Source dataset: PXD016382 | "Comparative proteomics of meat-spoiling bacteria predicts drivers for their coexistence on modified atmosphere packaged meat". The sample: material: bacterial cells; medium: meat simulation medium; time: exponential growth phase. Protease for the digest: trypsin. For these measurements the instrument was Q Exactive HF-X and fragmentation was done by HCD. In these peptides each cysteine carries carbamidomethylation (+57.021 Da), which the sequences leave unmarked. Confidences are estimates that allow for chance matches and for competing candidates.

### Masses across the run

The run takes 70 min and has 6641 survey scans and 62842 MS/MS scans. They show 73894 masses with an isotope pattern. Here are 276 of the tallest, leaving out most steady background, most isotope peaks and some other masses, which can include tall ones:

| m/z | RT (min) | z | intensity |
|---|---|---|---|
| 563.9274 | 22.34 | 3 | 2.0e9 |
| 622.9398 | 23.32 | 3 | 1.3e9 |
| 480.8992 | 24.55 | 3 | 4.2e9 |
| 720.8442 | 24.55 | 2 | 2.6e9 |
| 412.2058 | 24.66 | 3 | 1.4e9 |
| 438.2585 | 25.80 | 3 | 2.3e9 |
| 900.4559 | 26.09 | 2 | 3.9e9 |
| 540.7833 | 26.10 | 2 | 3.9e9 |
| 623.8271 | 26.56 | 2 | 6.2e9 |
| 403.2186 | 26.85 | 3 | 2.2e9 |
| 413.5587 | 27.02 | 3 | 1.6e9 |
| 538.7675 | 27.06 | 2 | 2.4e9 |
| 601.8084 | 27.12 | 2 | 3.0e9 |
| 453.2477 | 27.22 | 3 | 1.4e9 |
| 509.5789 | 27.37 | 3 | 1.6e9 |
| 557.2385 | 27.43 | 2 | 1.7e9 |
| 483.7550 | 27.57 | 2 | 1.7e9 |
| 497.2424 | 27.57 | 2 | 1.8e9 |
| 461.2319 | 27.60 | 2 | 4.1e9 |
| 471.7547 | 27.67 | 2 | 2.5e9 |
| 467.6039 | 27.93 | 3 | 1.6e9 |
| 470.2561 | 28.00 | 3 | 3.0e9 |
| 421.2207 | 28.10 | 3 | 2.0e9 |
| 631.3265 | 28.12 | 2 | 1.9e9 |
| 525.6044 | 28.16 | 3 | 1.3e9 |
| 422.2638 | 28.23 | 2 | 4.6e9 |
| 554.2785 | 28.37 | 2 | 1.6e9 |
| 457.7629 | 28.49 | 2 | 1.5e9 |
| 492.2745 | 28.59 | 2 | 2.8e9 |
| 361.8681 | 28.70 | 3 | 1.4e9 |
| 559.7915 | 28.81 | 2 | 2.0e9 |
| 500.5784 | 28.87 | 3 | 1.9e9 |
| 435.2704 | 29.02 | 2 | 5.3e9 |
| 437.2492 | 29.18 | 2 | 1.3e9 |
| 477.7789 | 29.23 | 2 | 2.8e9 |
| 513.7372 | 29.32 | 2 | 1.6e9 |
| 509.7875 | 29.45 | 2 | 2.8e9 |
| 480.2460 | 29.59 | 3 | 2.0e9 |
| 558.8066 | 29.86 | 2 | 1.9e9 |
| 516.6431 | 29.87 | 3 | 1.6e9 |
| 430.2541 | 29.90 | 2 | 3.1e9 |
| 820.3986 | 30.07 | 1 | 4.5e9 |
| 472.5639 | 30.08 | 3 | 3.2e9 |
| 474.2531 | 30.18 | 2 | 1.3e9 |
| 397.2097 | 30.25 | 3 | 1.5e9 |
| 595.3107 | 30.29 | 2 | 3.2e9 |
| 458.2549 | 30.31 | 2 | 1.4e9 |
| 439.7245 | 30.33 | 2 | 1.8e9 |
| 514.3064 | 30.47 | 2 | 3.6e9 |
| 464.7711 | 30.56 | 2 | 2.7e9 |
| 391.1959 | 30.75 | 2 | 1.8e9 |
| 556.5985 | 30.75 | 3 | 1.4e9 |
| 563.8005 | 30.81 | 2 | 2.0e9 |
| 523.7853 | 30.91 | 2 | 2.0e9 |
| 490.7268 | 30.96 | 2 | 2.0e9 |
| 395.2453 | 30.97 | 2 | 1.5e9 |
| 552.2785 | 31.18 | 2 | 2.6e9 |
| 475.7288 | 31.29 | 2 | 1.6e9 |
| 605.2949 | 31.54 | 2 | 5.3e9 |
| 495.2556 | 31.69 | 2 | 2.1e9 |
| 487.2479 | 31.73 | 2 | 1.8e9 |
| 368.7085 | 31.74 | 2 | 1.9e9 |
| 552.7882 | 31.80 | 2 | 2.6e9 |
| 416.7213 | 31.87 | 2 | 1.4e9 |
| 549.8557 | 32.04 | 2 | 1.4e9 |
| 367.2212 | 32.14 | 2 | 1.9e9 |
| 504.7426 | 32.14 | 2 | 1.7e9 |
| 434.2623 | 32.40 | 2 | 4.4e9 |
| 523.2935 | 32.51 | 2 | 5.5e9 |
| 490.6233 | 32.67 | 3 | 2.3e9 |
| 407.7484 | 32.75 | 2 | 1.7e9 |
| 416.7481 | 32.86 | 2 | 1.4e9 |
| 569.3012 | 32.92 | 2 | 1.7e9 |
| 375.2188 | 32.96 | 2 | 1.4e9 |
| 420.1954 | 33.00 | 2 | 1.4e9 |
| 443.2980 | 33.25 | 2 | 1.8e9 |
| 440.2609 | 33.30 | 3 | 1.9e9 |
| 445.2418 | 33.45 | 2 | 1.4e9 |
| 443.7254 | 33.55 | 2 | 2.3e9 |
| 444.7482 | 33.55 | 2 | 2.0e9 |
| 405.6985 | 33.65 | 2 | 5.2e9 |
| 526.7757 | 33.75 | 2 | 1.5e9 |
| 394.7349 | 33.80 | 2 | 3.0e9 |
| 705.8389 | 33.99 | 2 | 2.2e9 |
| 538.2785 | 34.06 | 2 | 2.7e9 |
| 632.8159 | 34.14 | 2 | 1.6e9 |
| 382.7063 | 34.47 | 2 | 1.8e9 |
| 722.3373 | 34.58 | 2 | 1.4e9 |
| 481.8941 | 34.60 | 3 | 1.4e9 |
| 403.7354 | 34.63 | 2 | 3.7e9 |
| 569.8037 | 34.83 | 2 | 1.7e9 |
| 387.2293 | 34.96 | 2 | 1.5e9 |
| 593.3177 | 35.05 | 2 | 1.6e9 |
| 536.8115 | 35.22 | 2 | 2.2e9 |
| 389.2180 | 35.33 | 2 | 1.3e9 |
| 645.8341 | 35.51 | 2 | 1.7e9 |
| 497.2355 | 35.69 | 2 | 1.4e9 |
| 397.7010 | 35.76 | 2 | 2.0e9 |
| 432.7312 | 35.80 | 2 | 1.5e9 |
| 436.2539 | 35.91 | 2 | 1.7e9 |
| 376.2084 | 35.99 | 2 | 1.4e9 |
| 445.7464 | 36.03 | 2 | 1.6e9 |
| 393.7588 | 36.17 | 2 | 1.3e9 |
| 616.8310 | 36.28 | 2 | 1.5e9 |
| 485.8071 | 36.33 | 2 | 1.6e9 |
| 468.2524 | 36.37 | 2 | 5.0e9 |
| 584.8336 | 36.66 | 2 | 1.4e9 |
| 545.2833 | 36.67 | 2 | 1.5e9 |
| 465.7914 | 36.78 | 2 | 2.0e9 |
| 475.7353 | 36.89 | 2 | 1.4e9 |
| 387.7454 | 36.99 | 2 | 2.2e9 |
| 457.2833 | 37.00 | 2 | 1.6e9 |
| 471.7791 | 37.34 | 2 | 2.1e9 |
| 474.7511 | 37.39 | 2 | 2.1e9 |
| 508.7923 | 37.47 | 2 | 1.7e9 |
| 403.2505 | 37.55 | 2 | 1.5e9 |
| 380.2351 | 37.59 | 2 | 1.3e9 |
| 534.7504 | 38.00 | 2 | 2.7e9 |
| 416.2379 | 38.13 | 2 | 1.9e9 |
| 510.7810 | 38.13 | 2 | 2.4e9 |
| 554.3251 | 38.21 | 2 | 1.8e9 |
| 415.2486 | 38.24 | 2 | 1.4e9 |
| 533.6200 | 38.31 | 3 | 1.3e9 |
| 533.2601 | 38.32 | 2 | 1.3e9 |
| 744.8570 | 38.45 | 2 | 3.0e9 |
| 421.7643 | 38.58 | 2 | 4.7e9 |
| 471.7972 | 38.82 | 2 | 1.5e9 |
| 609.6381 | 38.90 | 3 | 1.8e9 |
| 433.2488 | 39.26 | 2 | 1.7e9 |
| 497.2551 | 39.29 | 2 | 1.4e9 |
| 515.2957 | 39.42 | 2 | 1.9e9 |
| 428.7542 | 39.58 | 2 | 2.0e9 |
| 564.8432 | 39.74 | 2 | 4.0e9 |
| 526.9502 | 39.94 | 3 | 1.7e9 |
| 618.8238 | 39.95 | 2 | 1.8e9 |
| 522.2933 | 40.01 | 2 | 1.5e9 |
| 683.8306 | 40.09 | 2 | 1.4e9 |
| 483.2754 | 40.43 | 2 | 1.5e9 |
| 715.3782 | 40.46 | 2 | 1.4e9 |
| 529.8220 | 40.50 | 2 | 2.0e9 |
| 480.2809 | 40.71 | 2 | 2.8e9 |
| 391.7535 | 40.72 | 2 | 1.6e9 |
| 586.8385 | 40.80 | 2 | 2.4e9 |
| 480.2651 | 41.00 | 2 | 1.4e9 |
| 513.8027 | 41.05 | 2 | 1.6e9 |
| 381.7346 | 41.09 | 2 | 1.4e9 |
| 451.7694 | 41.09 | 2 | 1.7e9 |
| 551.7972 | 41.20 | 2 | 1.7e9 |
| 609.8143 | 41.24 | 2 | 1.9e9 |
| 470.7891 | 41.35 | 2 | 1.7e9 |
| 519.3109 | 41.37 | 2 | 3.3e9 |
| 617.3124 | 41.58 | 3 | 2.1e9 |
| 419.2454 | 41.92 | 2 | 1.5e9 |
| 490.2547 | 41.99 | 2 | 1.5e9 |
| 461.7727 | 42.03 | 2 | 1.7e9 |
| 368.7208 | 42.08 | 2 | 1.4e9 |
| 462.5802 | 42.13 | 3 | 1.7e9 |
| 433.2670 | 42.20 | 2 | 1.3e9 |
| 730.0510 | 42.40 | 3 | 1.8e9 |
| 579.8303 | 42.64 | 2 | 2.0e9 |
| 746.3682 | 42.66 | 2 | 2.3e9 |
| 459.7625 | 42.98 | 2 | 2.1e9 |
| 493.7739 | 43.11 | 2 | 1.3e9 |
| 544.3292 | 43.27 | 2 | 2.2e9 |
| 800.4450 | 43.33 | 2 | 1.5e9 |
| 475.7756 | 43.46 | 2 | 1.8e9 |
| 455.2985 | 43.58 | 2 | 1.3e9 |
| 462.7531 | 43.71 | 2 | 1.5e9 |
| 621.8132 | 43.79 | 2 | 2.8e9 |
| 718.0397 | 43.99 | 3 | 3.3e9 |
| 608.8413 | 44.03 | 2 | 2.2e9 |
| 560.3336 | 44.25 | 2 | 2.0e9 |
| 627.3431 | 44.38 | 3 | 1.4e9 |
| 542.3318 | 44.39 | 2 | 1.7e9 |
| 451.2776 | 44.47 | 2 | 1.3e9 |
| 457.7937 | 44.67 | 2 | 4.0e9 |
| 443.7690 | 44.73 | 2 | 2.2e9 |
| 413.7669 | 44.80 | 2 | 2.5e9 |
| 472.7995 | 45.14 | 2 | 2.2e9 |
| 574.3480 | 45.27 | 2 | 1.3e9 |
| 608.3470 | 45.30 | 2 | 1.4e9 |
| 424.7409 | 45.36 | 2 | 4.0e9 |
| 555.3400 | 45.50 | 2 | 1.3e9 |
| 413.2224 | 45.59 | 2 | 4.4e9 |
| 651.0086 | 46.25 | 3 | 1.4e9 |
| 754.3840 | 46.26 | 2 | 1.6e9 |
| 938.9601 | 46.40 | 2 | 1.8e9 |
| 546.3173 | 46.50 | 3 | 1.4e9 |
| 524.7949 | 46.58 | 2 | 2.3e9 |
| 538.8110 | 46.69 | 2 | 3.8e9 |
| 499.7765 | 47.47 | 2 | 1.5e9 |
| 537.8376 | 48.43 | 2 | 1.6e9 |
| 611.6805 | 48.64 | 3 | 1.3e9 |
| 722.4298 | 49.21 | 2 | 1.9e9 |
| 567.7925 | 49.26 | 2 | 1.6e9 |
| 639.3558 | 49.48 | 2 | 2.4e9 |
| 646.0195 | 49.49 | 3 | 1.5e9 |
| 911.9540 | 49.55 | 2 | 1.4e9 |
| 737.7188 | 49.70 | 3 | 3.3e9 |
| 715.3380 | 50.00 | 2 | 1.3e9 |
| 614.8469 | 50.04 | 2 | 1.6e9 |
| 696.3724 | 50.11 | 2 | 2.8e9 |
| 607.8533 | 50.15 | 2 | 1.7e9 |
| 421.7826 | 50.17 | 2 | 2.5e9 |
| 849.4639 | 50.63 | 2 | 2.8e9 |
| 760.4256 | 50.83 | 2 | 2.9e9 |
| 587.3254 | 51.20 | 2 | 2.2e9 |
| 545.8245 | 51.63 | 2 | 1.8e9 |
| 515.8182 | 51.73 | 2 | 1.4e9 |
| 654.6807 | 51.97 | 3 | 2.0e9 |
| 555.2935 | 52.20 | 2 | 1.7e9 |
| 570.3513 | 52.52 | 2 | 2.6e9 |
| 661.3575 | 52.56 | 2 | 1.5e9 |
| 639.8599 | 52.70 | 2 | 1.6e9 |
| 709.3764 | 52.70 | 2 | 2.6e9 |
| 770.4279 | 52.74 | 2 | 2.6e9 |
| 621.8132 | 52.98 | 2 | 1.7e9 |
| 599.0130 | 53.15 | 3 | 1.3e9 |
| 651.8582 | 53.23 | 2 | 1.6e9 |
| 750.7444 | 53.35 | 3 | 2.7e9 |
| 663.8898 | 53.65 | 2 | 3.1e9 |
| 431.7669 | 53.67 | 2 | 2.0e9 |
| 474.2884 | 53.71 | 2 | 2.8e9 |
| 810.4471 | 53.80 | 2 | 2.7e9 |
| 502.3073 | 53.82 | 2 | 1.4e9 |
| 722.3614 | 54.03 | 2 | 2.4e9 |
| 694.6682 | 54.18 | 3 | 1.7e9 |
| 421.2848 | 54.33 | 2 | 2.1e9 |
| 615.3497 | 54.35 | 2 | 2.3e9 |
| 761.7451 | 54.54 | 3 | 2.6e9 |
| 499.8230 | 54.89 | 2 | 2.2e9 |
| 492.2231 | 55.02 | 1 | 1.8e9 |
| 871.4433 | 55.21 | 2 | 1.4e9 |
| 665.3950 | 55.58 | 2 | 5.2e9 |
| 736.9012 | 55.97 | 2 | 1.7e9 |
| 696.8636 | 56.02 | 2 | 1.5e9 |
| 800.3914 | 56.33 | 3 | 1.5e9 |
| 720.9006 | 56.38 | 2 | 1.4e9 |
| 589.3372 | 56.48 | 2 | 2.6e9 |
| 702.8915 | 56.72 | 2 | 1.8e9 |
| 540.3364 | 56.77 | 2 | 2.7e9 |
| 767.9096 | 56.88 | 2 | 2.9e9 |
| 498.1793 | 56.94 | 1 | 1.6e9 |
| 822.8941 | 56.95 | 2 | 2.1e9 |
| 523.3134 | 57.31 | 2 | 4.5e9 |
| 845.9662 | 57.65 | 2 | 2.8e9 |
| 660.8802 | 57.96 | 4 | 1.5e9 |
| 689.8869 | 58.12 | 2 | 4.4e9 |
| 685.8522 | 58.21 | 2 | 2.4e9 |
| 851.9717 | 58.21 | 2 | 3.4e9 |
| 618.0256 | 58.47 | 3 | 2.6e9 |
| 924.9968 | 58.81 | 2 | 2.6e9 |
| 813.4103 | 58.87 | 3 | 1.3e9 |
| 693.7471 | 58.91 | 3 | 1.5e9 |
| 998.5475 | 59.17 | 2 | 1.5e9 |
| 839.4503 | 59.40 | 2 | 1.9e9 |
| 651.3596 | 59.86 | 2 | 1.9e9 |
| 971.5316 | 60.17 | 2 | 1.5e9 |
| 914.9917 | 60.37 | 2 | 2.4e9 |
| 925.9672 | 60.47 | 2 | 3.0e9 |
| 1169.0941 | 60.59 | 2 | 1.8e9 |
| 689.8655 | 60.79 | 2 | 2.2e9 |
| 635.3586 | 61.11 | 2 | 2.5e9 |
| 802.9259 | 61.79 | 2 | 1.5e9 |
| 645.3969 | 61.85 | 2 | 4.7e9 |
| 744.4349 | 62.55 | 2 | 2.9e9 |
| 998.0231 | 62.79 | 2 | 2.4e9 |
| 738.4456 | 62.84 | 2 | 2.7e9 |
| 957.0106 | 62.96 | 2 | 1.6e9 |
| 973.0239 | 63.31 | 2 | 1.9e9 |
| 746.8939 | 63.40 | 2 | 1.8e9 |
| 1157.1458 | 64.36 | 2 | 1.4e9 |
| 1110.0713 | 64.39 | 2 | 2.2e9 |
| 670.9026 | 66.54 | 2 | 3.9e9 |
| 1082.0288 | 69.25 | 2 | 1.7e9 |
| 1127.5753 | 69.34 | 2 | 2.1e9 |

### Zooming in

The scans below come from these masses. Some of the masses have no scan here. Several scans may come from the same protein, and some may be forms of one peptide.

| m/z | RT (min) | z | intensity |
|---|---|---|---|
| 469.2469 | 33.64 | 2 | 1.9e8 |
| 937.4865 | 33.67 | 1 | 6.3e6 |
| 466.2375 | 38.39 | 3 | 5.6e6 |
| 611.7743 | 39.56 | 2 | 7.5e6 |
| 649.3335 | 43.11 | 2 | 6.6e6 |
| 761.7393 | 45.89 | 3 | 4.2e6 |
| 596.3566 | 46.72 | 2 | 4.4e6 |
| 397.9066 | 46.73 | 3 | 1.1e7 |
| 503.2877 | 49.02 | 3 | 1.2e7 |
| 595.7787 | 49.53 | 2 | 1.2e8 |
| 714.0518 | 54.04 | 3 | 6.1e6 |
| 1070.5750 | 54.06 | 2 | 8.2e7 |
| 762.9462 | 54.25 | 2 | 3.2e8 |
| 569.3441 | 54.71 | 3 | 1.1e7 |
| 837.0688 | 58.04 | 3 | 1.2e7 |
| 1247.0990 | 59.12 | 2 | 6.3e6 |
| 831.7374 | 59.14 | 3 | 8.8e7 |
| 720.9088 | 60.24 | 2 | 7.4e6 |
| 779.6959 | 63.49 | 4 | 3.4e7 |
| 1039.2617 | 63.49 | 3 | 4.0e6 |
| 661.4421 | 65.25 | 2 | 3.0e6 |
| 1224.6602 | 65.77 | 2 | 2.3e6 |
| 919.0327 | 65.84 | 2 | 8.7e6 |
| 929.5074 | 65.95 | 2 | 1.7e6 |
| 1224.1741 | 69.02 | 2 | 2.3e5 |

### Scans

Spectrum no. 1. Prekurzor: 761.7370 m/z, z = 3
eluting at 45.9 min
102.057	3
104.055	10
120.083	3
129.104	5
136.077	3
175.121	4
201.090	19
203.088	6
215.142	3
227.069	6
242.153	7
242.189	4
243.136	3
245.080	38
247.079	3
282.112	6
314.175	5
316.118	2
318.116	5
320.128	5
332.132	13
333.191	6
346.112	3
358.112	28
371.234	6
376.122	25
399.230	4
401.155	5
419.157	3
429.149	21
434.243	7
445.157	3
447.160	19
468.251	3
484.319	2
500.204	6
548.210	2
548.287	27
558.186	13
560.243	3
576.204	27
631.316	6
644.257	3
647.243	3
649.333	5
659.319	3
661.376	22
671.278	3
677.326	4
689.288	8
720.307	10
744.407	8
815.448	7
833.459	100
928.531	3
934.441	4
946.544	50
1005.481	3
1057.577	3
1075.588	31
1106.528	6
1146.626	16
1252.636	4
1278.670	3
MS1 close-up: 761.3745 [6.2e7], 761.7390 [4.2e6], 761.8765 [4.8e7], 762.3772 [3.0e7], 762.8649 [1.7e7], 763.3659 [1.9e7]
What each peak is: -
Candidate: unknown

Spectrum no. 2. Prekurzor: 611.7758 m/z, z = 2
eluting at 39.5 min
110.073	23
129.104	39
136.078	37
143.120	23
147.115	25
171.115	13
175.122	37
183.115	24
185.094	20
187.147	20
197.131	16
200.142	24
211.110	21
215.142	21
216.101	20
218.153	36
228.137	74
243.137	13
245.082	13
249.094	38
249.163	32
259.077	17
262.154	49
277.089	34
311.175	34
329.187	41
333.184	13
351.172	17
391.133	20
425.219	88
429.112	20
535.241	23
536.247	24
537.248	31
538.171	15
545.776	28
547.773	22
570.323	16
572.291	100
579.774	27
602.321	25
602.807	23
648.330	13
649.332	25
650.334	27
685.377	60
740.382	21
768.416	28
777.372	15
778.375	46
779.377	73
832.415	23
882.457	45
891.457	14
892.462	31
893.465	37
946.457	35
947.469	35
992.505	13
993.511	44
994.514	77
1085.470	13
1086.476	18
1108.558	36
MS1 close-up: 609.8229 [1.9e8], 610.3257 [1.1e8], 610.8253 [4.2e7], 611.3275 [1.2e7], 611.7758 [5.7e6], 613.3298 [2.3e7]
What each peak is: 136.078 is Y immonium | 175.122 is y1 | 249.094 is a2 | 259.077 is b2-H2O | 262.154 is y2 | 277.089 is b2 | 391.133 is b3 | 425.219 is y3 | 538.171 is b4 | 572.291 is y4 | 579.774 is prec-CH4SO^2+ | 685.377 is y5 | 768.416 is y6-CH4SO | 832.415 is y6 | 882.457 is y7-CH4SO | 946.457 is y7
Candidate: M[Oxidation]ENM[Oxidation]LFYSR [0.99]
Source protein: Beta sliding clamp (dnaN, A0AAW9JT78)

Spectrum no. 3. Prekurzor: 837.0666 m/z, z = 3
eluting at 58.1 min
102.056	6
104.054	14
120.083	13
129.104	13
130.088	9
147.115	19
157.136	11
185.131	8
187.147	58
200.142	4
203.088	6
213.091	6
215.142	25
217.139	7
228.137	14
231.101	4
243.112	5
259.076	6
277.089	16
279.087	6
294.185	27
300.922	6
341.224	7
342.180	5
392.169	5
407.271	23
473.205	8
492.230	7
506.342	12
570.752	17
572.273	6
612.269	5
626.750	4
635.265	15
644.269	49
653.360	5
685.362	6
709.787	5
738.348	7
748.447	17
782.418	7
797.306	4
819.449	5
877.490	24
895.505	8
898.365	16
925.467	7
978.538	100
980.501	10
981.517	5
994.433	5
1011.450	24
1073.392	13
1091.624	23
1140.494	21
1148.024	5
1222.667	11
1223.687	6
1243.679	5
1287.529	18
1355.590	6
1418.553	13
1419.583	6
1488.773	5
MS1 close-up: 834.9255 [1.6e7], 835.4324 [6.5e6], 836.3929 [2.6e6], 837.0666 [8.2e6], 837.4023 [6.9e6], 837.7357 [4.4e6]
What each peak is: 102.056 is E immonium | 104.054 is M immonium | 120.083 is F immonium | 129.104 is y1-H2O | 130.088 is y1-NH3 | 147.115 is y1 | 187.147 is a2 | 200.142 is int NI-CO | 213.091 is int TE-H2O | 215.142 is b2 | 228.137 is int NI | 231.101 is int TE | 243.112 is int NQ | 259.076 is int EM[Oxidation]-H2O | 277.089 is int EM[Oxidation] | 279.087 is int M[Oxidation]M | 294.185 is y2 | 341.224 is int QVL | 342.180 is int NQV | 392.169 is int M[Oxidation]MI | 407.271 is y3 | 473.205 is int TENQ | 506.342 is y4 | 570.752 is b10^2+ | 635.265 is b11-H2O^2+ | 644.269 is b11^2+ | 709.787 is b12^2+ | 748.447 is y6 | 877.490 is y7 | 898.365 is b8 | 978.538 is y8 | 994.433 is b9-NH3 | 1011.450 is b9 | 1091.624 is y9 | 1140.494 is b10 | 1148.024 is y19^2+ | 1222.667 is y10 | 1287.529 is b11
Candidate: TLDDSHDNIEM[Oxidation]MITENQVLFK [0.99]
Source protein: Beta sliding clamp (dnaN, A0AAW9JT78)

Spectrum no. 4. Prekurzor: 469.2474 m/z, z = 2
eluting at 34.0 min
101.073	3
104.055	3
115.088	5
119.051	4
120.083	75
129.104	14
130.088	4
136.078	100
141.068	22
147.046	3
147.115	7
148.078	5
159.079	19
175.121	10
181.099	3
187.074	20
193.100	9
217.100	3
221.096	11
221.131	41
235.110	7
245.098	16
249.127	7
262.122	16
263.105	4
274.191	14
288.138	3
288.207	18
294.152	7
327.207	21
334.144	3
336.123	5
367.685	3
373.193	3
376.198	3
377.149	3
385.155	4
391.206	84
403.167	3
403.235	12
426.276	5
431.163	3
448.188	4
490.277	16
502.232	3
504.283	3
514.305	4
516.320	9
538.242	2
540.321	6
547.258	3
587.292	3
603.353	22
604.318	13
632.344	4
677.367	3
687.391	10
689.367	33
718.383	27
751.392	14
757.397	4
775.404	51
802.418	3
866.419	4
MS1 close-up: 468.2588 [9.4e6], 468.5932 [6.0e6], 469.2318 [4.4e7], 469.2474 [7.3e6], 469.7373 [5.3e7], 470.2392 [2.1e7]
What each peak is: 101.073 is Q immonium | 120.083 is F immonium | 175.121 is y1 | 221.131 is a2 | 249.127 is b2 | 288.138 is b3-H2O | 288.207 is y2 | 403.235 is y3 | 504.283 is y4 | 632.344 is y5 | 689.367 is y6
Candidate: TFGQTDIR [0.99]
Source protein: Beta sliding clamp (dnaN, A0AAW9JT78)
Looks chimeric with: ADFNVPM[Oxidation]K, 2+, precursor 469.23. Ions: 147.115 is y1 | 187.074 is b2 | 294.152 is y2 | 334.144 is b3 | 391.206 is y3 | 448.188 is b4 | 490.277 is y4 | 547.258 is b5 | 604.318 is y5 | 751.392 is y6 | 866.419 is y7

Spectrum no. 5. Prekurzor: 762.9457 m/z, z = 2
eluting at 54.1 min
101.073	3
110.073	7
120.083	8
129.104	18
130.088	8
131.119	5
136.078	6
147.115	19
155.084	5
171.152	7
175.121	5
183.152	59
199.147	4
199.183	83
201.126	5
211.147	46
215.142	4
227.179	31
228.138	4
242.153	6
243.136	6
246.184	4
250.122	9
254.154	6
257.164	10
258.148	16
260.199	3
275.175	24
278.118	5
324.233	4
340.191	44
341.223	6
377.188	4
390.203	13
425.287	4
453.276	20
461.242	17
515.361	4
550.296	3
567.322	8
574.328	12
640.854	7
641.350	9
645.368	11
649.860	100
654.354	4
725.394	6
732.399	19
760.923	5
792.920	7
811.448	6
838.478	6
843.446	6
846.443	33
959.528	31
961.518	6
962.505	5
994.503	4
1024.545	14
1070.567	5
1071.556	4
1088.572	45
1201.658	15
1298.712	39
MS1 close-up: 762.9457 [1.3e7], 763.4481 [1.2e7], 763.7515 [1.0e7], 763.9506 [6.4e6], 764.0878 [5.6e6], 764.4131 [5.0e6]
What each peak is: 101.073 is Q immonium | 129.104 is y1-H2O | 130.088 is y1-NH3 | 147.115 is y1 | 183.152 is int IP-CO | 199.183 is a2 | 211.147 is int IP | 215.142 is int LE-CO | 227.179 is b2 | 228.138 is int LN | 243.136 is int LE | 257.164 is y2-H2O | 258.148 is y2-NH3 | 275.175 is y2 | 324.233 is b3 | 340.191 is int PLE | 390.203 is y3 | 453.276 is int IPLE | 461.242 is y4 | 567.322 is int PLELN | 574.328 is y5 | 640.854 is y12-H2O^2+ | 641.350 is y12-NH3^2+ | 645.368 is y6 | 649.860 is y12^2+ | 654.354 is int PLELNS | 732.399 is y7 | 846.443 is y8 | 959.528 is y9 | 1070.567 is y10-H2O | 1071.556 is y10-NH3 | 1088.572 is y10 | 1201.658 is y11 | 1298.712 is y12
Candidate: IIPLELNSALADQK [0.99]
Source protein: Beta sliding clamp (dnaN, A0AAW9JT78)

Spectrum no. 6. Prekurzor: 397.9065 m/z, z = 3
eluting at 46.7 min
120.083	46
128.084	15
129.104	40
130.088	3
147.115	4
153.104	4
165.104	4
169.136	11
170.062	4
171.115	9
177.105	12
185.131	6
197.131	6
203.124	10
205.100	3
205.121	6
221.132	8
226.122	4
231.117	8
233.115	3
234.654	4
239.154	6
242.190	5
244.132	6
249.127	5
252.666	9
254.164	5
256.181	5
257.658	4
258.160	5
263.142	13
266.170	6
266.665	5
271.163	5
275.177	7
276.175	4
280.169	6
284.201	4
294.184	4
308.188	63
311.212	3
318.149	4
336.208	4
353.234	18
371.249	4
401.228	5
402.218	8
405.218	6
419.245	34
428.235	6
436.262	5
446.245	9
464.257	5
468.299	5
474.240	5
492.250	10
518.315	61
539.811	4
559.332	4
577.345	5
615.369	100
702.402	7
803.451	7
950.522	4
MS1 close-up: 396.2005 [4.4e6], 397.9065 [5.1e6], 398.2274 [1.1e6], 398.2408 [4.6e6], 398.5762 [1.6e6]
What each peak is: 120.083 is F immonium | 169.136 is int PV-CO | 197.131 is int PV | 221.132 is int FT-CO | 231.117 is int FT-H2O | 242.190 is b2 | 249.127 is int FT | 254.164 is int RP | 256.181 is int VR | 263.142 is y2 | 276.175 is int KF | 280.169 is b5-H2O^2+ | 308.188 is y5^2+ | 353.234 is int PVR | 371.249 is b3-H2O | 402.218 is y3-NH3 | 419.245 is y3 | 464.257 is int KFTS | 518.315 is y4 | 539.811 is y9^2+ | 559.332 is b5-H2O | 577.345 is b5 | 615.369 is y5 | 702.402 is y6 | 803.451 is y7 | 950.522 is y8
Candidate: IKFTSPVRPF [0.99]
Source protein: Beta sliding clamp (dnaN, A0AAW9JT78)

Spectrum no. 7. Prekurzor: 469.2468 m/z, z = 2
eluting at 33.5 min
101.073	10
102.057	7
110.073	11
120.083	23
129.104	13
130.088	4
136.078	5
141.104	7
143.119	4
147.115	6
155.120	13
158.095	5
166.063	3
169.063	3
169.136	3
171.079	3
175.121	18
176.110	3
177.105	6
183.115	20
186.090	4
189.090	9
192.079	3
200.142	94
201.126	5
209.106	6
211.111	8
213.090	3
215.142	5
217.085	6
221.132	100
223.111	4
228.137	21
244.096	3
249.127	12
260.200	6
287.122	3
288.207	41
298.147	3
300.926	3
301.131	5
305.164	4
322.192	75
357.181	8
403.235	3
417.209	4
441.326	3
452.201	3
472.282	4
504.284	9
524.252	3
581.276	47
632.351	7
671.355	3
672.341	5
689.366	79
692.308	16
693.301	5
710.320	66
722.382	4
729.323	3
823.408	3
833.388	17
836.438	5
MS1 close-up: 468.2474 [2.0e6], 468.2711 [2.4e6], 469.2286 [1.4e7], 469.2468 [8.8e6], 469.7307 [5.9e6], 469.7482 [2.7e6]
The same precursor as scan 4 and at about the same time. Shared peaks include scan 4's b2, y1, y2, y3, y4, y5 and y6.
What each peak is: 101.073 is Q immonium | 120.083 is F immonium | 158.095 is y1-NH3 | 175.121 is y1 | 221.132 is a2 | 249.127 is b2 | 288.207 is y2 | 403.235 is y3 | 504.284 is y4 | 632.351 is y5 | 671.355 is y6-H2O | 672.341 is y6-NH3 | 689.366 is y6 | 836.438 is y7
Candidate: TFGQTDIR [0.99]
Source protein: Beta sliding clamp (dnaN, A0AAW9JT78)
Looks chimeric with: NLEGSDFR, 2+, precursor 469.23. Ions: 228.137 is b2 | 322.192 is y2 | 357.181 is b3 | 524.252 is y4 | 581.276 is y5 | 710.320 is y6 | 823.408 is y7

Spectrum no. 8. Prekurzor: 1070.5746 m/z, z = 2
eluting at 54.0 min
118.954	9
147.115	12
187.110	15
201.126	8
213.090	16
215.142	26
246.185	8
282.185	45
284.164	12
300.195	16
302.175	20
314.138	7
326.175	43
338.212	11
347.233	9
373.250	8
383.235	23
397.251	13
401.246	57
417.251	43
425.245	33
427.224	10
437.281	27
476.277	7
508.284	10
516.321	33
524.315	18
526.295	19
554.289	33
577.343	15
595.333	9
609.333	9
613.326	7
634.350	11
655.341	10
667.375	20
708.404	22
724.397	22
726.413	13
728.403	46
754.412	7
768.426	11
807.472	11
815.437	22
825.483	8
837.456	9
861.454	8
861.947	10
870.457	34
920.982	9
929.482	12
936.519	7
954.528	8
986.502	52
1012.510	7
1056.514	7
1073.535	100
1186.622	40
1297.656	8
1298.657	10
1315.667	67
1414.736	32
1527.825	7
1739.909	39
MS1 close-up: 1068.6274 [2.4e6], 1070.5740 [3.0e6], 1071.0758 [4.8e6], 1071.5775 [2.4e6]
What each peak is: 147.115 is y1 | 187.110 is b2 | 201.126 is int SI | 213.090 is int PD | 215.142 is int IT | 246.185 is y2 | 282.185 is b3-H2O | 284.164 is int SIT-H2O | 300.195 is b3 | 302.175 is int SIT | 314.138 is int TPD | 326.175 is int PDL | 373.250 is a4 | 383.235 is b4-H2O | 401.246 is b4 | 417.251 is y4 | 425.245 is int PDLV | 427.224 is int ITPD | 516.321 is y5 | 554.289 is int PDLVE | 613.326 is b6 | 667.375 is int PDLVEI | 708.404 is b7-H2O | 726.413 is b7 | 728.403 is y7 | 807.472 is b8-H2O | 815.437 is y8 | 825.483 is b8 | 861.454 is y17-H2O^2+ | 861.947 is y17-NH3^2+ | 870.457 is y17^2+ | 920.982 is y18^2+ | 929.482 is y9 | 936.519 is b9-H2O | 954.528 is b9 | 986.502 is y10 | 1056.514 is y11-NH3 | 1073.535 is y11 | 1186.622 is y12 | 1297.656 is y13-H2O | 1298.657 is y13-H2O iso1 | 1315.667 is y13 | 1414.736 is y14 | 1527.825 is y15 | 1739.909 is y17
Candidate: VSITPDLVEISGNSPDVGNVK [0.99]
Source protein: Beta sliding clamp (dnaN, A0AAW9JT78)

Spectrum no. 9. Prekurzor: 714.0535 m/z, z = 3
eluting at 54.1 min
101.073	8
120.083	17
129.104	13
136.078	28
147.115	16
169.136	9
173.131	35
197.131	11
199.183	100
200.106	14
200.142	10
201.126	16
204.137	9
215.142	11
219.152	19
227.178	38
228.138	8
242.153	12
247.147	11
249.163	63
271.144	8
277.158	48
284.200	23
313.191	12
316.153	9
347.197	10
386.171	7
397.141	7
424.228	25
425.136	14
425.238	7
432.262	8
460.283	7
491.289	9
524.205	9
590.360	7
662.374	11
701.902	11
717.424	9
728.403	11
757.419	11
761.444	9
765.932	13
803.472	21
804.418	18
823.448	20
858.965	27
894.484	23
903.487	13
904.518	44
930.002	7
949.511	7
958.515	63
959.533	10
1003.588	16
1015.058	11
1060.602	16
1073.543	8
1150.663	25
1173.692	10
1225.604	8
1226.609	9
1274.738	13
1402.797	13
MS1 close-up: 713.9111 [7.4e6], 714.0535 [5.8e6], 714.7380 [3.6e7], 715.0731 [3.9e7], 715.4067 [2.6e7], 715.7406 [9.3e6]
The same neutral mass as scan 8, at another charge and at about the same time. Recurring here: that scan's y1, y7 and y11.
What each peak is: 147.115 is y1 | 728.403 is y7 | 1073.543 is y11
Candidate: VSITPDLVEISGNSPDVGNVK [0.60]
Source protein: Beta sliding clamp (dnaN, A0AAW9JT78), if the peptide is right

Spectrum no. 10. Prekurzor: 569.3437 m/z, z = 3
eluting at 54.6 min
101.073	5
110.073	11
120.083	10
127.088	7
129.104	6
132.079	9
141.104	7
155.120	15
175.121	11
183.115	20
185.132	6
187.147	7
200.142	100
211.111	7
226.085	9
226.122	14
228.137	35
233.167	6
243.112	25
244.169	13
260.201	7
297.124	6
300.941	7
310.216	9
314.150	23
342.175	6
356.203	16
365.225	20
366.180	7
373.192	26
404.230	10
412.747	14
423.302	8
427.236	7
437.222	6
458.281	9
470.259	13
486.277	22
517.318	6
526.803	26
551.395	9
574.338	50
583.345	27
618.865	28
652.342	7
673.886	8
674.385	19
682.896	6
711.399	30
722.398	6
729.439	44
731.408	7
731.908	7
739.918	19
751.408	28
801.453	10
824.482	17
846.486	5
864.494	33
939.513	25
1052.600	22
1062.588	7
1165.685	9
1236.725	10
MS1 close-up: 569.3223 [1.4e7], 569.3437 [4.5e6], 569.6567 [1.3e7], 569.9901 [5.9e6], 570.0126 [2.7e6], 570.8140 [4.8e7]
What each peak is: 101.073 is Q immonium | 120.083 is F immonium | 129.104 is y1-H2O | 244.169 is y2 | 365.225 is y6^2+ | 652.342 is b6 | 729.439 is y6 | 751.408 is b7 | 846.486 is b8-H2O | 864.494 is b8
Candidate: KGYTTTVLIPQFIPK [0.90]
Source protein: APC family permease (RAK27_02415, A0AAW9JLT1)

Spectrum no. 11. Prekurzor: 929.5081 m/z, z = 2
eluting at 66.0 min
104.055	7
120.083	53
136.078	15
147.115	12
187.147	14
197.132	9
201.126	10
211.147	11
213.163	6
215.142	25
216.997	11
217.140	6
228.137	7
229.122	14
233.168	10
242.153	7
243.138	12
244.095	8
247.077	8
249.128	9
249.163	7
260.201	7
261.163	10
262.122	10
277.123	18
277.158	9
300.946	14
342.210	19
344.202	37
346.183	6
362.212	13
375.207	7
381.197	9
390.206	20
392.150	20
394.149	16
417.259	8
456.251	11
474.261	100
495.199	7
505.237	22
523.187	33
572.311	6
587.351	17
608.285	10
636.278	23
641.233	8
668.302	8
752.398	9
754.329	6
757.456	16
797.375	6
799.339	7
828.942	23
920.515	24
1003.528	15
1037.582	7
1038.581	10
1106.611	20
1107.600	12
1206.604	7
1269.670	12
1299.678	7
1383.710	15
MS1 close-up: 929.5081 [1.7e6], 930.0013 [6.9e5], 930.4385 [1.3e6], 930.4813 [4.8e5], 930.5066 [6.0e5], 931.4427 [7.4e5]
What each peak is: 120.083 is F immonium | 136.078 is Y immonium | 147.115 is y1 | 187.147 is a2 | 197.132 is b2-H2O | 211.147 is int IP | 215.142 is b2 | 228.137 is int LN | 233.168 is int FL-CO | 249.128 is int TF | 261.163 is int FL | 344.202 is b3-H2O | 362.212 is b3 | 375.207 is int FLN | 456.251 is y4-H2O | 474.261 is y4 | 572.311 is b5-NH3 | 587.351 is y5 | 757.456 is y7 | 920.515 is y8 | 1106.611 is y9 | 1269.670 is y10 | 1383.710 is y11
Candidate: ITFLNYWYGIIPTEK [0.99]
Source protein: APC family permease (RAK27_02415, A0AAW9JLT1)

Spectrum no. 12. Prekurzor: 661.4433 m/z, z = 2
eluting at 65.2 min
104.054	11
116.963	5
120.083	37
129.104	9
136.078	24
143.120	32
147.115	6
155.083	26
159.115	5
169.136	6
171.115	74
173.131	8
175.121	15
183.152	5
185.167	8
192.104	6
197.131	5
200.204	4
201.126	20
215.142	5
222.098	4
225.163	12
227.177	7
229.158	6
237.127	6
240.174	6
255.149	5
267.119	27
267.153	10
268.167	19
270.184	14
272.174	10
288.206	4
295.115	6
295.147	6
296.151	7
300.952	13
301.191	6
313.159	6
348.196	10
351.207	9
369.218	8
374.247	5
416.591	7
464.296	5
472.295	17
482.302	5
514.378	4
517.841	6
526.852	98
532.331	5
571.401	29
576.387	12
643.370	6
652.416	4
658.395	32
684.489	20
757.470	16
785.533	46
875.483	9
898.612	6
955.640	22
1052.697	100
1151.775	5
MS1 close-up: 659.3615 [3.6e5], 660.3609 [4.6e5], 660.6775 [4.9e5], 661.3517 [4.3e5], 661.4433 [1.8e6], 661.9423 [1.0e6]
What each peak is: 143.120 is a2 | 155.083 is int PG | 169.136 is int VP-CO | 171.115 is b2 | 175.121 is y1 | 197.131 is int VP | 215.142 is int IT | 227.177 is int LL | 268.167 is int PGI | 270.184 is b3 | 288.206 is y2 | 369.218 is int PGIT | 482.302 is int PGITL | 514.378 is y4 | 517.841 is y10-H2O^2+ | 526.852 is y10^2+ | 571.401 is y5 | 576.387 is y11^2+ | 684.489 is y6 | 785.533 is y7 | 898.612 is y8 | 955.640 is y9 | 1052.697 is y10 | 1151.775 is y11
Candidate: AVVPGITLGLLLR [0.99]
Source protein: APC family permease (RAK27_02415, A0AAW9JLT1)

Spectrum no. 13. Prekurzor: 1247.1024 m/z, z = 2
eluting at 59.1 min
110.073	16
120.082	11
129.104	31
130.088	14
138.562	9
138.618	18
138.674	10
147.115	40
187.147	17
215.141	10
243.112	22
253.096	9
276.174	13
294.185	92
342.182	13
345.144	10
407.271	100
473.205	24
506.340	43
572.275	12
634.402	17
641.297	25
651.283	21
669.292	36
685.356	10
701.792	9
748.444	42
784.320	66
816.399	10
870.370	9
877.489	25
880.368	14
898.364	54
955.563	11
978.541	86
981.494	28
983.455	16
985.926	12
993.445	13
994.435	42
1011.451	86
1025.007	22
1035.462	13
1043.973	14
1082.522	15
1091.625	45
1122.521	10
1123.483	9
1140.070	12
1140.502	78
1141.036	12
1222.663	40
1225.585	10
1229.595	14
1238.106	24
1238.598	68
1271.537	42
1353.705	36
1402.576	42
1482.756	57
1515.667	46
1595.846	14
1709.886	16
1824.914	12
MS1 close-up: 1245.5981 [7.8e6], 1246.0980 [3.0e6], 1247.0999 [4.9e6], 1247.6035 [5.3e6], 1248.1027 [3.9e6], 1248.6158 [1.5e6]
Against scan 3, this peptide measures about 15.99 Da lighter. The peaks in common include scan 3's y2, y3, y4, y6, y7, y8, y9 and y10. Shifted by that mass, divided by the ion's charge: scan 3's b11 to 1271.537, b12^2+ to 701.792.
What each peak is: 110.073 is H immonium | 120.082 is F immonium | 129.104 is y1-H2O | 130.088 is y1-NH3 | 147.115 is y1 | 187.147 is a2 | 215.141 is b2 | 243.112 is int NQ | 253.096 is int HD | 276.174 is y2-H2O | 294.185 is y2 | 342.182 is int NQV | 345.144 is int TEN | 407.271 is y3 | 473.205 is int TENQ | 506.340 is y4 | 634.402 is y5 | 641.297 is a6 | 651.283 is b6-H2O | 669.292 is b6 | 701.792 is b12^2+ | 748.444 is y6 | 784.320 is b7 | 870.370 is a8 | 877.489 is y7 | 898.364 is b8 | 978.541 is y8 | 981.494 is y16^2+ | 983.455 is a9 | 985.926 is b17-NH3^2+ | 993.445 is b9-H2O | 994.435 is b17^2+ | 1011.451 is b9 | 1025.007 is y17^2+ | 1035.462 is b18-NH3^2+ | 1043.973 is b18^2+ | 1082.522 is y18^2+ | 1091.625 is y9 | 1140.502 is b10 | 1222.663 is y10 | 1238.106 is prec-H2O^2+ | 1238.598 is prec-NH3^2+ | 1271.537 is b11 | 1353.705 is y11 | 1402.576 is b12 | 1482.756 is y12 | 1515.667 is b13 | 1595.846 is y13 | 1709.886 is y14 | 1824.914 is y15
Candidate: TLDDSHDNIEMMITENQVLFK [0.99]
Source protein: Beta sliding clamp (dnaN, A0AAW9JT78)

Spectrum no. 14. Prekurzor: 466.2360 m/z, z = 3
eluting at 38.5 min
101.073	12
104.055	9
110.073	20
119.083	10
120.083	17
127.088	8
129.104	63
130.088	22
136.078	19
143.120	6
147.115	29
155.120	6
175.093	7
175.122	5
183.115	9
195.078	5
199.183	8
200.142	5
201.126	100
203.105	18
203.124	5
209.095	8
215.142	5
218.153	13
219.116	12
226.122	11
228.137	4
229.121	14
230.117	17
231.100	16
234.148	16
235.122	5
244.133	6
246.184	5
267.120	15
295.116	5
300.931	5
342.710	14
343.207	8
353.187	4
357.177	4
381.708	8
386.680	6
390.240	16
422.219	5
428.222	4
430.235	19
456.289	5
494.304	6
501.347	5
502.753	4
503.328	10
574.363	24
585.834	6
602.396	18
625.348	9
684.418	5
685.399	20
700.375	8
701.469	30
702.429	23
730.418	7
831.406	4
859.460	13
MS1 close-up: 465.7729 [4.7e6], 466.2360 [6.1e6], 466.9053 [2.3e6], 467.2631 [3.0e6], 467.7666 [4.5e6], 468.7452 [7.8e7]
What each peak is: 104.055 is M immonium | 110.073 is H immonium | 129.104 is y1-H2O | 130.088 is y1-NH3 | 136.078 is Y immonium | 147.115 is y1 | 200.142 is y2-H2O | 201.126 is y2-NH3 | 218.153 is y2 | 226.122 is b2-H2O | 244.133 is b2 | 381.708 is y6^2+ | 386.680 is b6^2+ | 430.235 is y7^2+ | 494.304 is y4 | 625.348 is y5 | 859.460 is y7
Candidate: DKYMPHMYLAK [0.85]; or DKFM[Oxidation]PHMYLAK [0.10]
Source protein: APC family permease (RAK27_02415, A0AAW9JLT1)
Looks chimeric with: DIQALGVSK, 2+, precursor 465.77. Ions: 229.121 is b2 | 234.148 is y2 | 390.240 is y4 | 428.222 is b4 | 503.328 is y5 | 574.363 is y6 | 702.429 is y7

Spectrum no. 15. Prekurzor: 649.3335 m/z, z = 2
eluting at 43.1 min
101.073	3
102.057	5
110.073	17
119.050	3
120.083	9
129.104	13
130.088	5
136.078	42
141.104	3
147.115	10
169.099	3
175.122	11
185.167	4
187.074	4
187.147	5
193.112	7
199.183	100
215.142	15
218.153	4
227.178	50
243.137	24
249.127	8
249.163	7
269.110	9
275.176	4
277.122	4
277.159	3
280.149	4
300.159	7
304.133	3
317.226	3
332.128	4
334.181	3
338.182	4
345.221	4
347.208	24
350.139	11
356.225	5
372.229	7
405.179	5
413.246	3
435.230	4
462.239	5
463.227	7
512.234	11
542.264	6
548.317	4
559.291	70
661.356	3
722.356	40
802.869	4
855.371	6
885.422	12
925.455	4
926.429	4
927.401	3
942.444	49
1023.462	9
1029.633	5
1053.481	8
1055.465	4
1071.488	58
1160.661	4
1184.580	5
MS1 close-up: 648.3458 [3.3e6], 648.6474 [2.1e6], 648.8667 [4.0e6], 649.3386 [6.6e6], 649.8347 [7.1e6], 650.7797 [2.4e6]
What each peak is: 102.057 is E immonium | 136.078 is Y immonium | 175.122 is y1 | 187.074 is int EG | 199.183 is a2 | 215.142 is int LE-CO | 227.178 is b2 | 243.137 is int LE | 280.149 is y5^2+ | 300.159 is int LEG | 332.128 is int EGY-H2O | 347.208 is y3 | 350.139 is int EGY | 356.225 is b3 | 413.246 is b4 | 462.239 is y4 | 463.227 is int LEGY | 542.264 is y5-NH3 | 559.291 is y5 | 722.356 is y6 | 885.422 is y7 | 942.444 is y8 | 1053.481 is y9-H2O | 1071.488 is y9 | 1184.580 is y10
Candidate: LLEGYYPDTAR [0.99]
Source protein: Beta sliding clamp (dnaN, A0AAW9JT78)

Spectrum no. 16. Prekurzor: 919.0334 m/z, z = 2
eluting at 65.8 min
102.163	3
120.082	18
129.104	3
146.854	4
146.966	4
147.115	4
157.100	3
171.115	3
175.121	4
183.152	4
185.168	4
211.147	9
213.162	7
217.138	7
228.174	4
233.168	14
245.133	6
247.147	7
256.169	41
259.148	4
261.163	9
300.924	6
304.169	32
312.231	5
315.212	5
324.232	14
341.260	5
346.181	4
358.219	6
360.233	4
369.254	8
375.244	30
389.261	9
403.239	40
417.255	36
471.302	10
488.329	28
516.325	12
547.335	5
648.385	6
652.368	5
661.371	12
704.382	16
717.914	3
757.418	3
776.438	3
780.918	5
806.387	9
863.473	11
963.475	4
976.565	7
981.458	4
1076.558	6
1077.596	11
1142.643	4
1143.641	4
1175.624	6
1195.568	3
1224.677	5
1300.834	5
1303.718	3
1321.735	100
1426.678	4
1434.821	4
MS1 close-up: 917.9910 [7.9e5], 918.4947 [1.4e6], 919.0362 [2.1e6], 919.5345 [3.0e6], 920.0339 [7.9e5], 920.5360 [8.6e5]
What each peak is: 120.082 is F immonium | 129.104 is a2 | 147.115 is y1 | 157.100 is b2 | 183.152 is int IP-CO | 185.168 is int LV-CO | 211.147 is int IP | 213.162 is int LV | 217.138 is int PF-CO | 228.174 is a3 | 233.168 is int FI-CO | 245.133 is int PF | 247.147 is int VF | 256.169 is b3 | 261.163 is int FI | 304.169 is int GVF | 341.260 is y3-H2O | 346.181 is int PFT | 358.219 is int FIP | 360.233 is int VFI | 375.244 is a4 | 403.239 is b4 | 417.255 is int GVFI | 488.329 is a5 | 516.325 is b5 | 547.335 is y5 | 648.385 is y6 | 652.368 is y12-H2O^2+ | 661.371 is y12^2+ | 717.914 is y13^2+ | 776.438 is y7 | 863.473 is y8 | 976.565 is y9 | 1224.677 is y11 | 1303.718 is y12-H2O | 1321.735 is y12 | 1434.821 is y13
Candidate: VGVFIPFTLSQTGMLVK [0.99]
Source protein: APC family permease (RAK27_02415, A0AAW9JLT1)

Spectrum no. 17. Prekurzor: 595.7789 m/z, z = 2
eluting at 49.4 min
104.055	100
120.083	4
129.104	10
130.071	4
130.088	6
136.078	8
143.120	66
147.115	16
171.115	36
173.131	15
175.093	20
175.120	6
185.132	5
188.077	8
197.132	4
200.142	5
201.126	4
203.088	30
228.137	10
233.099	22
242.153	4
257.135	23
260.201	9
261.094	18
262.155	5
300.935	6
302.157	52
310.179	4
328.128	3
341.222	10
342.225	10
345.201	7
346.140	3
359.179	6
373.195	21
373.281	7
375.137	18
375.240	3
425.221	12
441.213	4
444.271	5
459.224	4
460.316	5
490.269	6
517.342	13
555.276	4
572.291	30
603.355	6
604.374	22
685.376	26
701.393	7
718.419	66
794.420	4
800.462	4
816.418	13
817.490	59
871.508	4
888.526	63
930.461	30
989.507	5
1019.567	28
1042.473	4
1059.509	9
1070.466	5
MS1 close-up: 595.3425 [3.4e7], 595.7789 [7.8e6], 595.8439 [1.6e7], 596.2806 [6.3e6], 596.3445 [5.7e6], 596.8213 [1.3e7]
Against scan 2, this peptide measures about 31.99 Da lighter. Recurring here: scan 2's y1, y2, y3, y4 and y5.
What each peak is: 104.055 is M immonium | 120.083 is F immonium | 136.078 is Y immonium | 175.120 is y1 | 233.099 is a2 | 261.094 is b2 | 262.155 is y2 | 359.179 is int NML | 375.137 is b3 | 425.221 is y3 | 572.291 is y4 | 685.376 is y5 | 816.418 is y6 | 930.461 is y7 | 1042.473 is y8-NH3 | 1059.509 is y8
Candidate: MENMLFYSR [0.99]
Source protein: Beta sliding clamp (dnaN, A0AAW9JT78)

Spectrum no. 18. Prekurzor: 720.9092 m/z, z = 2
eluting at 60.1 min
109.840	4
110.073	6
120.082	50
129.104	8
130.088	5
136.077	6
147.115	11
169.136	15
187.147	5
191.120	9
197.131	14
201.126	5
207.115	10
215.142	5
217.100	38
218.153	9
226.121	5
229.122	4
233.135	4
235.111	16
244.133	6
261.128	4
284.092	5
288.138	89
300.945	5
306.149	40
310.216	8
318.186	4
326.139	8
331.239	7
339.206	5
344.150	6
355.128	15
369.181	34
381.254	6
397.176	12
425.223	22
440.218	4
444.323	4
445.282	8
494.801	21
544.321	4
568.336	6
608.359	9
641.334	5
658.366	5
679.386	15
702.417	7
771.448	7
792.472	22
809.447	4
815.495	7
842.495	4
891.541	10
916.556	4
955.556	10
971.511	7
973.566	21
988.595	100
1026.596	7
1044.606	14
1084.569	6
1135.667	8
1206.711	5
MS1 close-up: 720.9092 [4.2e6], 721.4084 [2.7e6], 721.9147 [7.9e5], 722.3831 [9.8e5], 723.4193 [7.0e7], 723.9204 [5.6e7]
What each peak is: 120.082 is F immonium | 129.104 is y1-H2O | 130.088 is y1-NH3 | 136.077 is Y immonium | 147.115 is y1 | 169.136 is int PV-CO | 197.131 is int PV | 201.126 is y2-NH3 | 207.115 is a2 | 217.100 is b2-H2O | 218.153 is y2 | 235.111 is b2 | 288.138 is b3-H2O | 306.149 is b3 | 310.216 is int PVL | 331.239 is y3 | 381.254 is int PVLA | 445.282 is y4 | 494.801 is y9^2+ | 544.321 is int PVLAY | 568.336 is y10^2+ | 658.366 is int PVLAYN | 679.386 is y6 | 792.472 is y7 | 891.541 is y8 | 988.595 is y9 | 1135.667 is y10 | 1206.711 is y11
Candidate: FSAFPVLAYNLAK [0.99]
Source protein: APC family permease (RAK27_02415, A0AAW9JLT1)

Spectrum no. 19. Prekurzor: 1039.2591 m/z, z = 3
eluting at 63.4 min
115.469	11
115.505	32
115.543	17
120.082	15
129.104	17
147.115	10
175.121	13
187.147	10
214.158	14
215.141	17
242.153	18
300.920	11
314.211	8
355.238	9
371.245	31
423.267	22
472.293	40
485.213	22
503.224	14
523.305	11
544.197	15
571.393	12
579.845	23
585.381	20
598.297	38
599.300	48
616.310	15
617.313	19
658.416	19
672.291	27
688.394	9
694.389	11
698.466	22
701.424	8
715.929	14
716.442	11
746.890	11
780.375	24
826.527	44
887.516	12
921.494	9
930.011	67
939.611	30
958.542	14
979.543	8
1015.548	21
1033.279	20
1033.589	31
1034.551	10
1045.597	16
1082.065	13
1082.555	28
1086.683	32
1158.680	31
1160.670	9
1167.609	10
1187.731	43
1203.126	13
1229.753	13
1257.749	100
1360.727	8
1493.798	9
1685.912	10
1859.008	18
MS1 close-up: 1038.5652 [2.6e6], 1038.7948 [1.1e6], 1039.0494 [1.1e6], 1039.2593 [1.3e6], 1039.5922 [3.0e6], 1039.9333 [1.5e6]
What each peak is: 120.082 is F immonium | 175.121 is y1 | 187.147 is int IT-CO | 214.158 is int IQ-CO | 215.141 is int IT | 242.153 is int IQ | 355.238 is int IQL | 371.245 is y3 | 472.293 is y4 | 523.305 is b9^2+ | 544.197 is int PSEDD | 579.845 is b10^2+ | 585.381 is y5 | 658.416 is y11^2+ | 672.291 is int PSEDDK | 698.466 is y6 | 715.929 is y12^2+ | 826.527 is y7 | 921.494 is y16-NH3^2+ | 930.011 is y16^2+ | 939.611 is y8 | 979.543 is y17^2+ | 1015.548 is b18^2+ | 1033.589 is prec-NH3^3+ | 1045.597 is b9 | 1086.683 is y9 | 1158.680 is b10 | 1187.731 is y10 | 1229.753 is a11 | 1257.749 is b11 | 1685.912 is b15 | 1859.008 is y16
Candidate: FTSPVRPFILVPSEDDKTFIQLITPVR [0.99]
Source protein: Beta sliding clamp (dnaN, A0AAW9JT78)

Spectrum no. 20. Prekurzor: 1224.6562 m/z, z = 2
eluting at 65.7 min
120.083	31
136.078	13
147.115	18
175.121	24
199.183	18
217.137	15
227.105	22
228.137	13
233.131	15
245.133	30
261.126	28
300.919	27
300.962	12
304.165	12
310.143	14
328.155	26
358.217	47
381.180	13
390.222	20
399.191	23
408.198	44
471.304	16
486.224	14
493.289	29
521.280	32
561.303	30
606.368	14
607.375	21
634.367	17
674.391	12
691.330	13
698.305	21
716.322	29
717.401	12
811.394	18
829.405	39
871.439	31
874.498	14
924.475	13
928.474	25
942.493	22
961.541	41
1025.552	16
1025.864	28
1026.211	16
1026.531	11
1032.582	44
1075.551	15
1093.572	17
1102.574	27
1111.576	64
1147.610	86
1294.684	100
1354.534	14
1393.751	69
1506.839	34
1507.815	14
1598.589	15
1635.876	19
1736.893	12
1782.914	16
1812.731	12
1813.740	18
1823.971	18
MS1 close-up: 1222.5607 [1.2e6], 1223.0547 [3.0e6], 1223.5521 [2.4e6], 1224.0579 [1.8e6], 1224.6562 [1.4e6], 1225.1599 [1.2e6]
What each peak is: 120.083 is F immonium | 175.121 is y1 | 199.183 is a2 | 227.105 is int PE | 304.165 is y2 | 310.143 is int PET-H2O | 328.155 is int PET | 399.191 is int PETA | 486.224 is int PETAS | 561.303 is y5 | 674.391 is y6 | 924.475 is b9-H2O | 942.493 is b9 | 961.541 is y9 | 1032.582 is y10 | 1102.574 is y21-H2O^2+ | 1111.576 is y21^2+ | 1147.610 is y11 | 1294.684 is y12 | 1393.751 is y13 | 1506.839 is y14 | 1635.876 is y15 | 1823.971 is y17
Candidate: LIPETASTEIVFN[Deamidated]ASSLLGSIER [0.99]
Source protein: Beta sliding clamp (dnaN, A0AAW9JT78)

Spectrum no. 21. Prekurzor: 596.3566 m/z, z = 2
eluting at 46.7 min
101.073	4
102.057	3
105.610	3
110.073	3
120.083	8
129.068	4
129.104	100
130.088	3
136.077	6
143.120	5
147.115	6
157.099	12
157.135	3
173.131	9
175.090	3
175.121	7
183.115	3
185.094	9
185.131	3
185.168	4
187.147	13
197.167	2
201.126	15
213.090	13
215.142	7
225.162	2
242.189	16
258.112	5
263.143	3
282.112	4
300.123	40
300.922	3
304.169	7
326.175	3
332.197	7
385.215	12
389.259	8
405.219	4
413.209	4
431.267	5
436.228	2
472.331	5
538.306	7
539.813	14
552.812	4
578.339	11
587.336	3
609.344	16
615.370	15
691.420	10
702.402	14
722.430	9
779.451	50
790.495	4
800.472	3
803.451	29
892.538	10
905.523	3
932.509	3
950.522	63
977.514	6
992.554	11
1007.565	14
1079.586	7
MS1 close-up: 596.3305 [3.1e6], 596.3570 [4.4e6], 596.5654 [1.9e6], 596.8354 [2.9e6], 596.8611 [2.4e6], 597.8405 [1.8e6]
Same neutral mass as scan 6, in a different charge state and at about the same time. Shared peaks include scan 6's b2, y2, y5, y6, y7, y8 and y9^2+.
What each peak is: 120.083 is F immonium | 225.162 is b2-NH3 | 242.189 is b2 | 263.143 is y2 | 385.215 is int TSPV | 389.259 is b3 | 539.813 is y9^2+ | 615.370 is y5 | 702.402 is y6 | 803.451 is y7 | 932.509 is y8-H2O | 950.522 is y8
Candidate: IKFTSPVRPF [0.99]
Source protein: Beta sliding clamp (dnaN, A0AAW9JT78)

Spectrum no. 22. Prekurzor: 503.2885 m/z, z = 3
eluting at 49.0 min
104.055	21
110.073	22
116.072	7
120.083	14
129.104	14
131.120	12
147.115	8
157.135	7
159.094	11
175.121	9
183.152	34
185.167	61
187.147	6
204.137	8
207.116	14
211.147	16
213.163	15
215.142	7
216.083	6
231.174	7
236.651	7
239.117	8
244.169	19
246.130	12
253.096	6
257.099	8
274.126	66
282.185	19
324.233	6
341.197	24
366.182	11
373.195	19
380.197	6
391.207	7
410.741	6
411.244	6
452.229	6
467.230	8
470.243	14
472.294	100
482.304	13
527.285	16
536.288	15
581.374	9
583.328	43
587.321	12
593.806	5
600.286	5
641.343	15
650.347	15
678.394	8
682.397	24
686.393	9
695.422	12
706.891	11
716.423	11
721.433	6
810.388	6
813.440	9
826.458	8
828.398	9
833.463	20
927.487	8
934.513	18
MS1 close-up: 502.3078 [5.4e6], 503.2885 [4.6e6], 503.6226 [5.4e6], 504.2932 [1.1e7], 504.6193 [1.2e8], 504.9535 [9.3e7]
What each peak is: 104.055 is M immonium | 110.073 is H immonium | 129.104 is y1-H2O | 147.115 is y1 | 183.152 is a2 | 204.137 is y2 | 211.147 is b2 | 324.233 is b3 | 341.197 is y3 | 380.197 is int IEH | 452.229 is y4-H2O | 470.243 is y4 | 482.304 is b5 | 581.374 is b6 | 583.328 is y5 | 678.394 is b7-NH3 | 682.397 is y6 | 695.422 is b7 | 813.440 is y7 | 826.458 is b8 | 927.487 is y8
Candidate: PILTGVNMVIEHGK [0.99]
Source protein: Beta sliding clamp (dnaN, A0AAW9JT78)

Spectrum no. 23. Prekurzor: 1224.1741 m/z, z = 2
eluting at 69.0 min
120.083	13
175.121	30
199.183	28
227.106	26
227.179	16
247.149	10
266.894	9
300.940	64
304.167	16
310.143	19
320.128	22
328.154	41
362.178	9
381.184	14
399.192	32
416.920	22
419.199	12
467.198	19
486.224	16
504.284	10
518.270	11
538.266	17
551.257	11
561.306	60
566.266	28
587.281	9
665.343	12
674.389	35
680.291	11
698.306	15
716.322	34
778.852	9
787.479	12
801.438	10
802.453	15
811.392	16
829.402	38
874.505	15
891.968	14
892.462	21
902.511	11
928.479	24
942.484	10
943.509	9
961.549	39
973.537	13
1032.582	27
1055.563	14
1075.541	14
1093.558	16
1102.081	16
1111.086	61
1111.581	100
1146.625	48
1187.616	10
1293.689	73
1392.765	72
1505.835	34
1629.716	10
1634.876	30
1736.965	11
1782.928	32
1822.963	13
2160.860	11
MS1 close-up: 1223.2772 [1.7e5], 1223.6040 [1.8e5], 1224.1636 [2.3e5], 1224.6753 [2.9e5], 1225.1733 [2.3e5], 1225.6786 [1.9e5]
Against scan 20, the neutral mass is about 0.96 Da lighter. Recurring here: that scan's b9, y1, y2, y5, y6, y9 and y10. Moved by the same mass, divided by the ion's charge: that scan's y11 to 1146.625, y13 to 1392.765, y21^2+ to 1111.086.
What each peak is: 120.083 is F immonium | 175.121 is y1 | 199.183 is a2 | 227.106 is int PE | 227.179 is b2 | 247.149 is int VF | 304.167 is y2 | 310.143 is int PET-H2O | 328.154 is int PET | 399.192 is int PETA | 486.224 is int PETAS | 504.284 is y4 | 561.306 is y5 | 674.389 is y6 | 787.479 is y7 | 874.505 is y8 | 942.484 is b9 | 961.549 is y9 | 1032.582 is y10 | 1055.563 is b10 | 1102.081 is y21-H2O^2+ | 1111.086 is y21^2+ | 1111.581 is y21^2+ iso1 | 1146.625 is y11 | 1293.689 is y12 | 1392.765 is y13 | 1505.835 is y14 | 1634.876 is y15 | 1822.963 is y17
Candidate: LIPETASTEIVFNASSLLGSIER [0.99]
Source protein: Beta sliding clamp (dnaN, A0AAW9JT78)

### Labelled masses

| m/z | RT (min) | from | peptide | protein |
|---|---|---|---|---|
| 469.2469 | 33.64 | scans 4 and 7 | TFGQTDIR | dnaN |
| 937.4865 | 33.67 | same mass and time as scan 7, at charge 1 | TFGQTDIR | dnaN |
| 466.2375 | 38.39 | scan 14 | DKYMPHMYLAK | APC family permease (A0AAW9JLT1) |
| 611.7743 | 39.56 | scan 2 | M[Oxidation]ENM[Oxidation]LFYSR | dnaN |
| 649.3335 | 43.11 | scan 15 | LLEGYYPDTAR | dnaN |
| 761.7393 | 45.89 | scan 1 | unknown | - |
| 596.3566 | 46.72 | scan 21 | IKFTSPVRPF | dnaN |
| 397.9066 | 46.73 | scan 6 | IKFTSPVRPF | dnaN |
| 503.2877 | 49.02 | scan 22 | PILTGVNMVIEHGK | dnaN |
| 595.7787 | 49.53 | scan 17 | MENMLFYSR | dnaN |
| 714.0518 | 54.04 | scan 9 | VSITPDLVEISGNSPDVGNVK (uncertain) | dnaN, if the peptide is right |
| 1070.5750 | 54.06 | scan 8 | VSITPDLVEISGNSPDVGNVK | dnaN |
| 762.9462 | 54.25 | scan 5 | IIPLELNSALADQK | dnaN |
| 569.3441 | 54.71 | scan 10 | KGYTTTVLIPQFIPK | APC family permease (A0AAW9JLT1) |
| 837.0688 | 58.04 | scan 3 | TLDDSHDNIEM[Oxidation]MITENQVLFK | dnaN |
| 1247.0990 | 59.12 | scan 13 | TLDDSHDNIEMMITENQVLFK | dnaN |
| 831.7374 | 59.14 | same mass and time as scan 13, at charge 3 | TLDDSHDNIEMMITENQVLFK | dnaN |
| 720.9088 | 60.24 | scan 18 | FSAFPVLAYNLAK | APC family permease (A0AAW9JLT1) |
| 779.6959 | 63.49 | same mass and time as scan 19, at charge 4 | FTSPVRPFILVPSEDDKTFIQLITPVR | dnaN |
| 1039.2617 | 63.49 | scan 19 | FTSPVRPFILVPSEDDKTFIQLITPVR | dnaN |
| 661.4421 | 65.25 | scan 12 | AVVPGITLGLLLR | APC family permease (A0AAW9JLT1) |
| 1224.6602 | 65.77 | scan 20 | LIPETASTEIVFN[Deamidated]ASSLLGSIER | dnaN |
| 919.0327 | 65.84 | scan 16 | VGVFIPFTLSQTGMLVK | APC family permease (A0AAW9JLT1) |
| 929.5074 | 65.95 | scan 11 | ITFLNYWYGIIPTEK | APC family permease (A0AAW9JLT1) |
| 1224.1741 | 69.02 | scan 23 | LIPETASTEIVFNASSLLGSIER | dnaN |

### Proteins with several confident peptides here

- Scans 2, 3, 4, 5, 6, 7, 8, 13, 15, 17, 19, 20, 21, 22 and 23: 10 peptides of Beta sliding clamp (dnaN, A0AAW9JT78). These scans cover residues 159-172, 187-200, 216-279, 294-314 and 342-378 of its 380 residues. Scan 9 may belong here too.
- Scans 10, 11, 12, 14, 16 and 18: 6 peptides of APC family permease (RAK27_02415, A0AAW9JLT1). These scans cover residues 207-219, 267-281, 318-341, 378-394 and 558-572 of its 608 residues.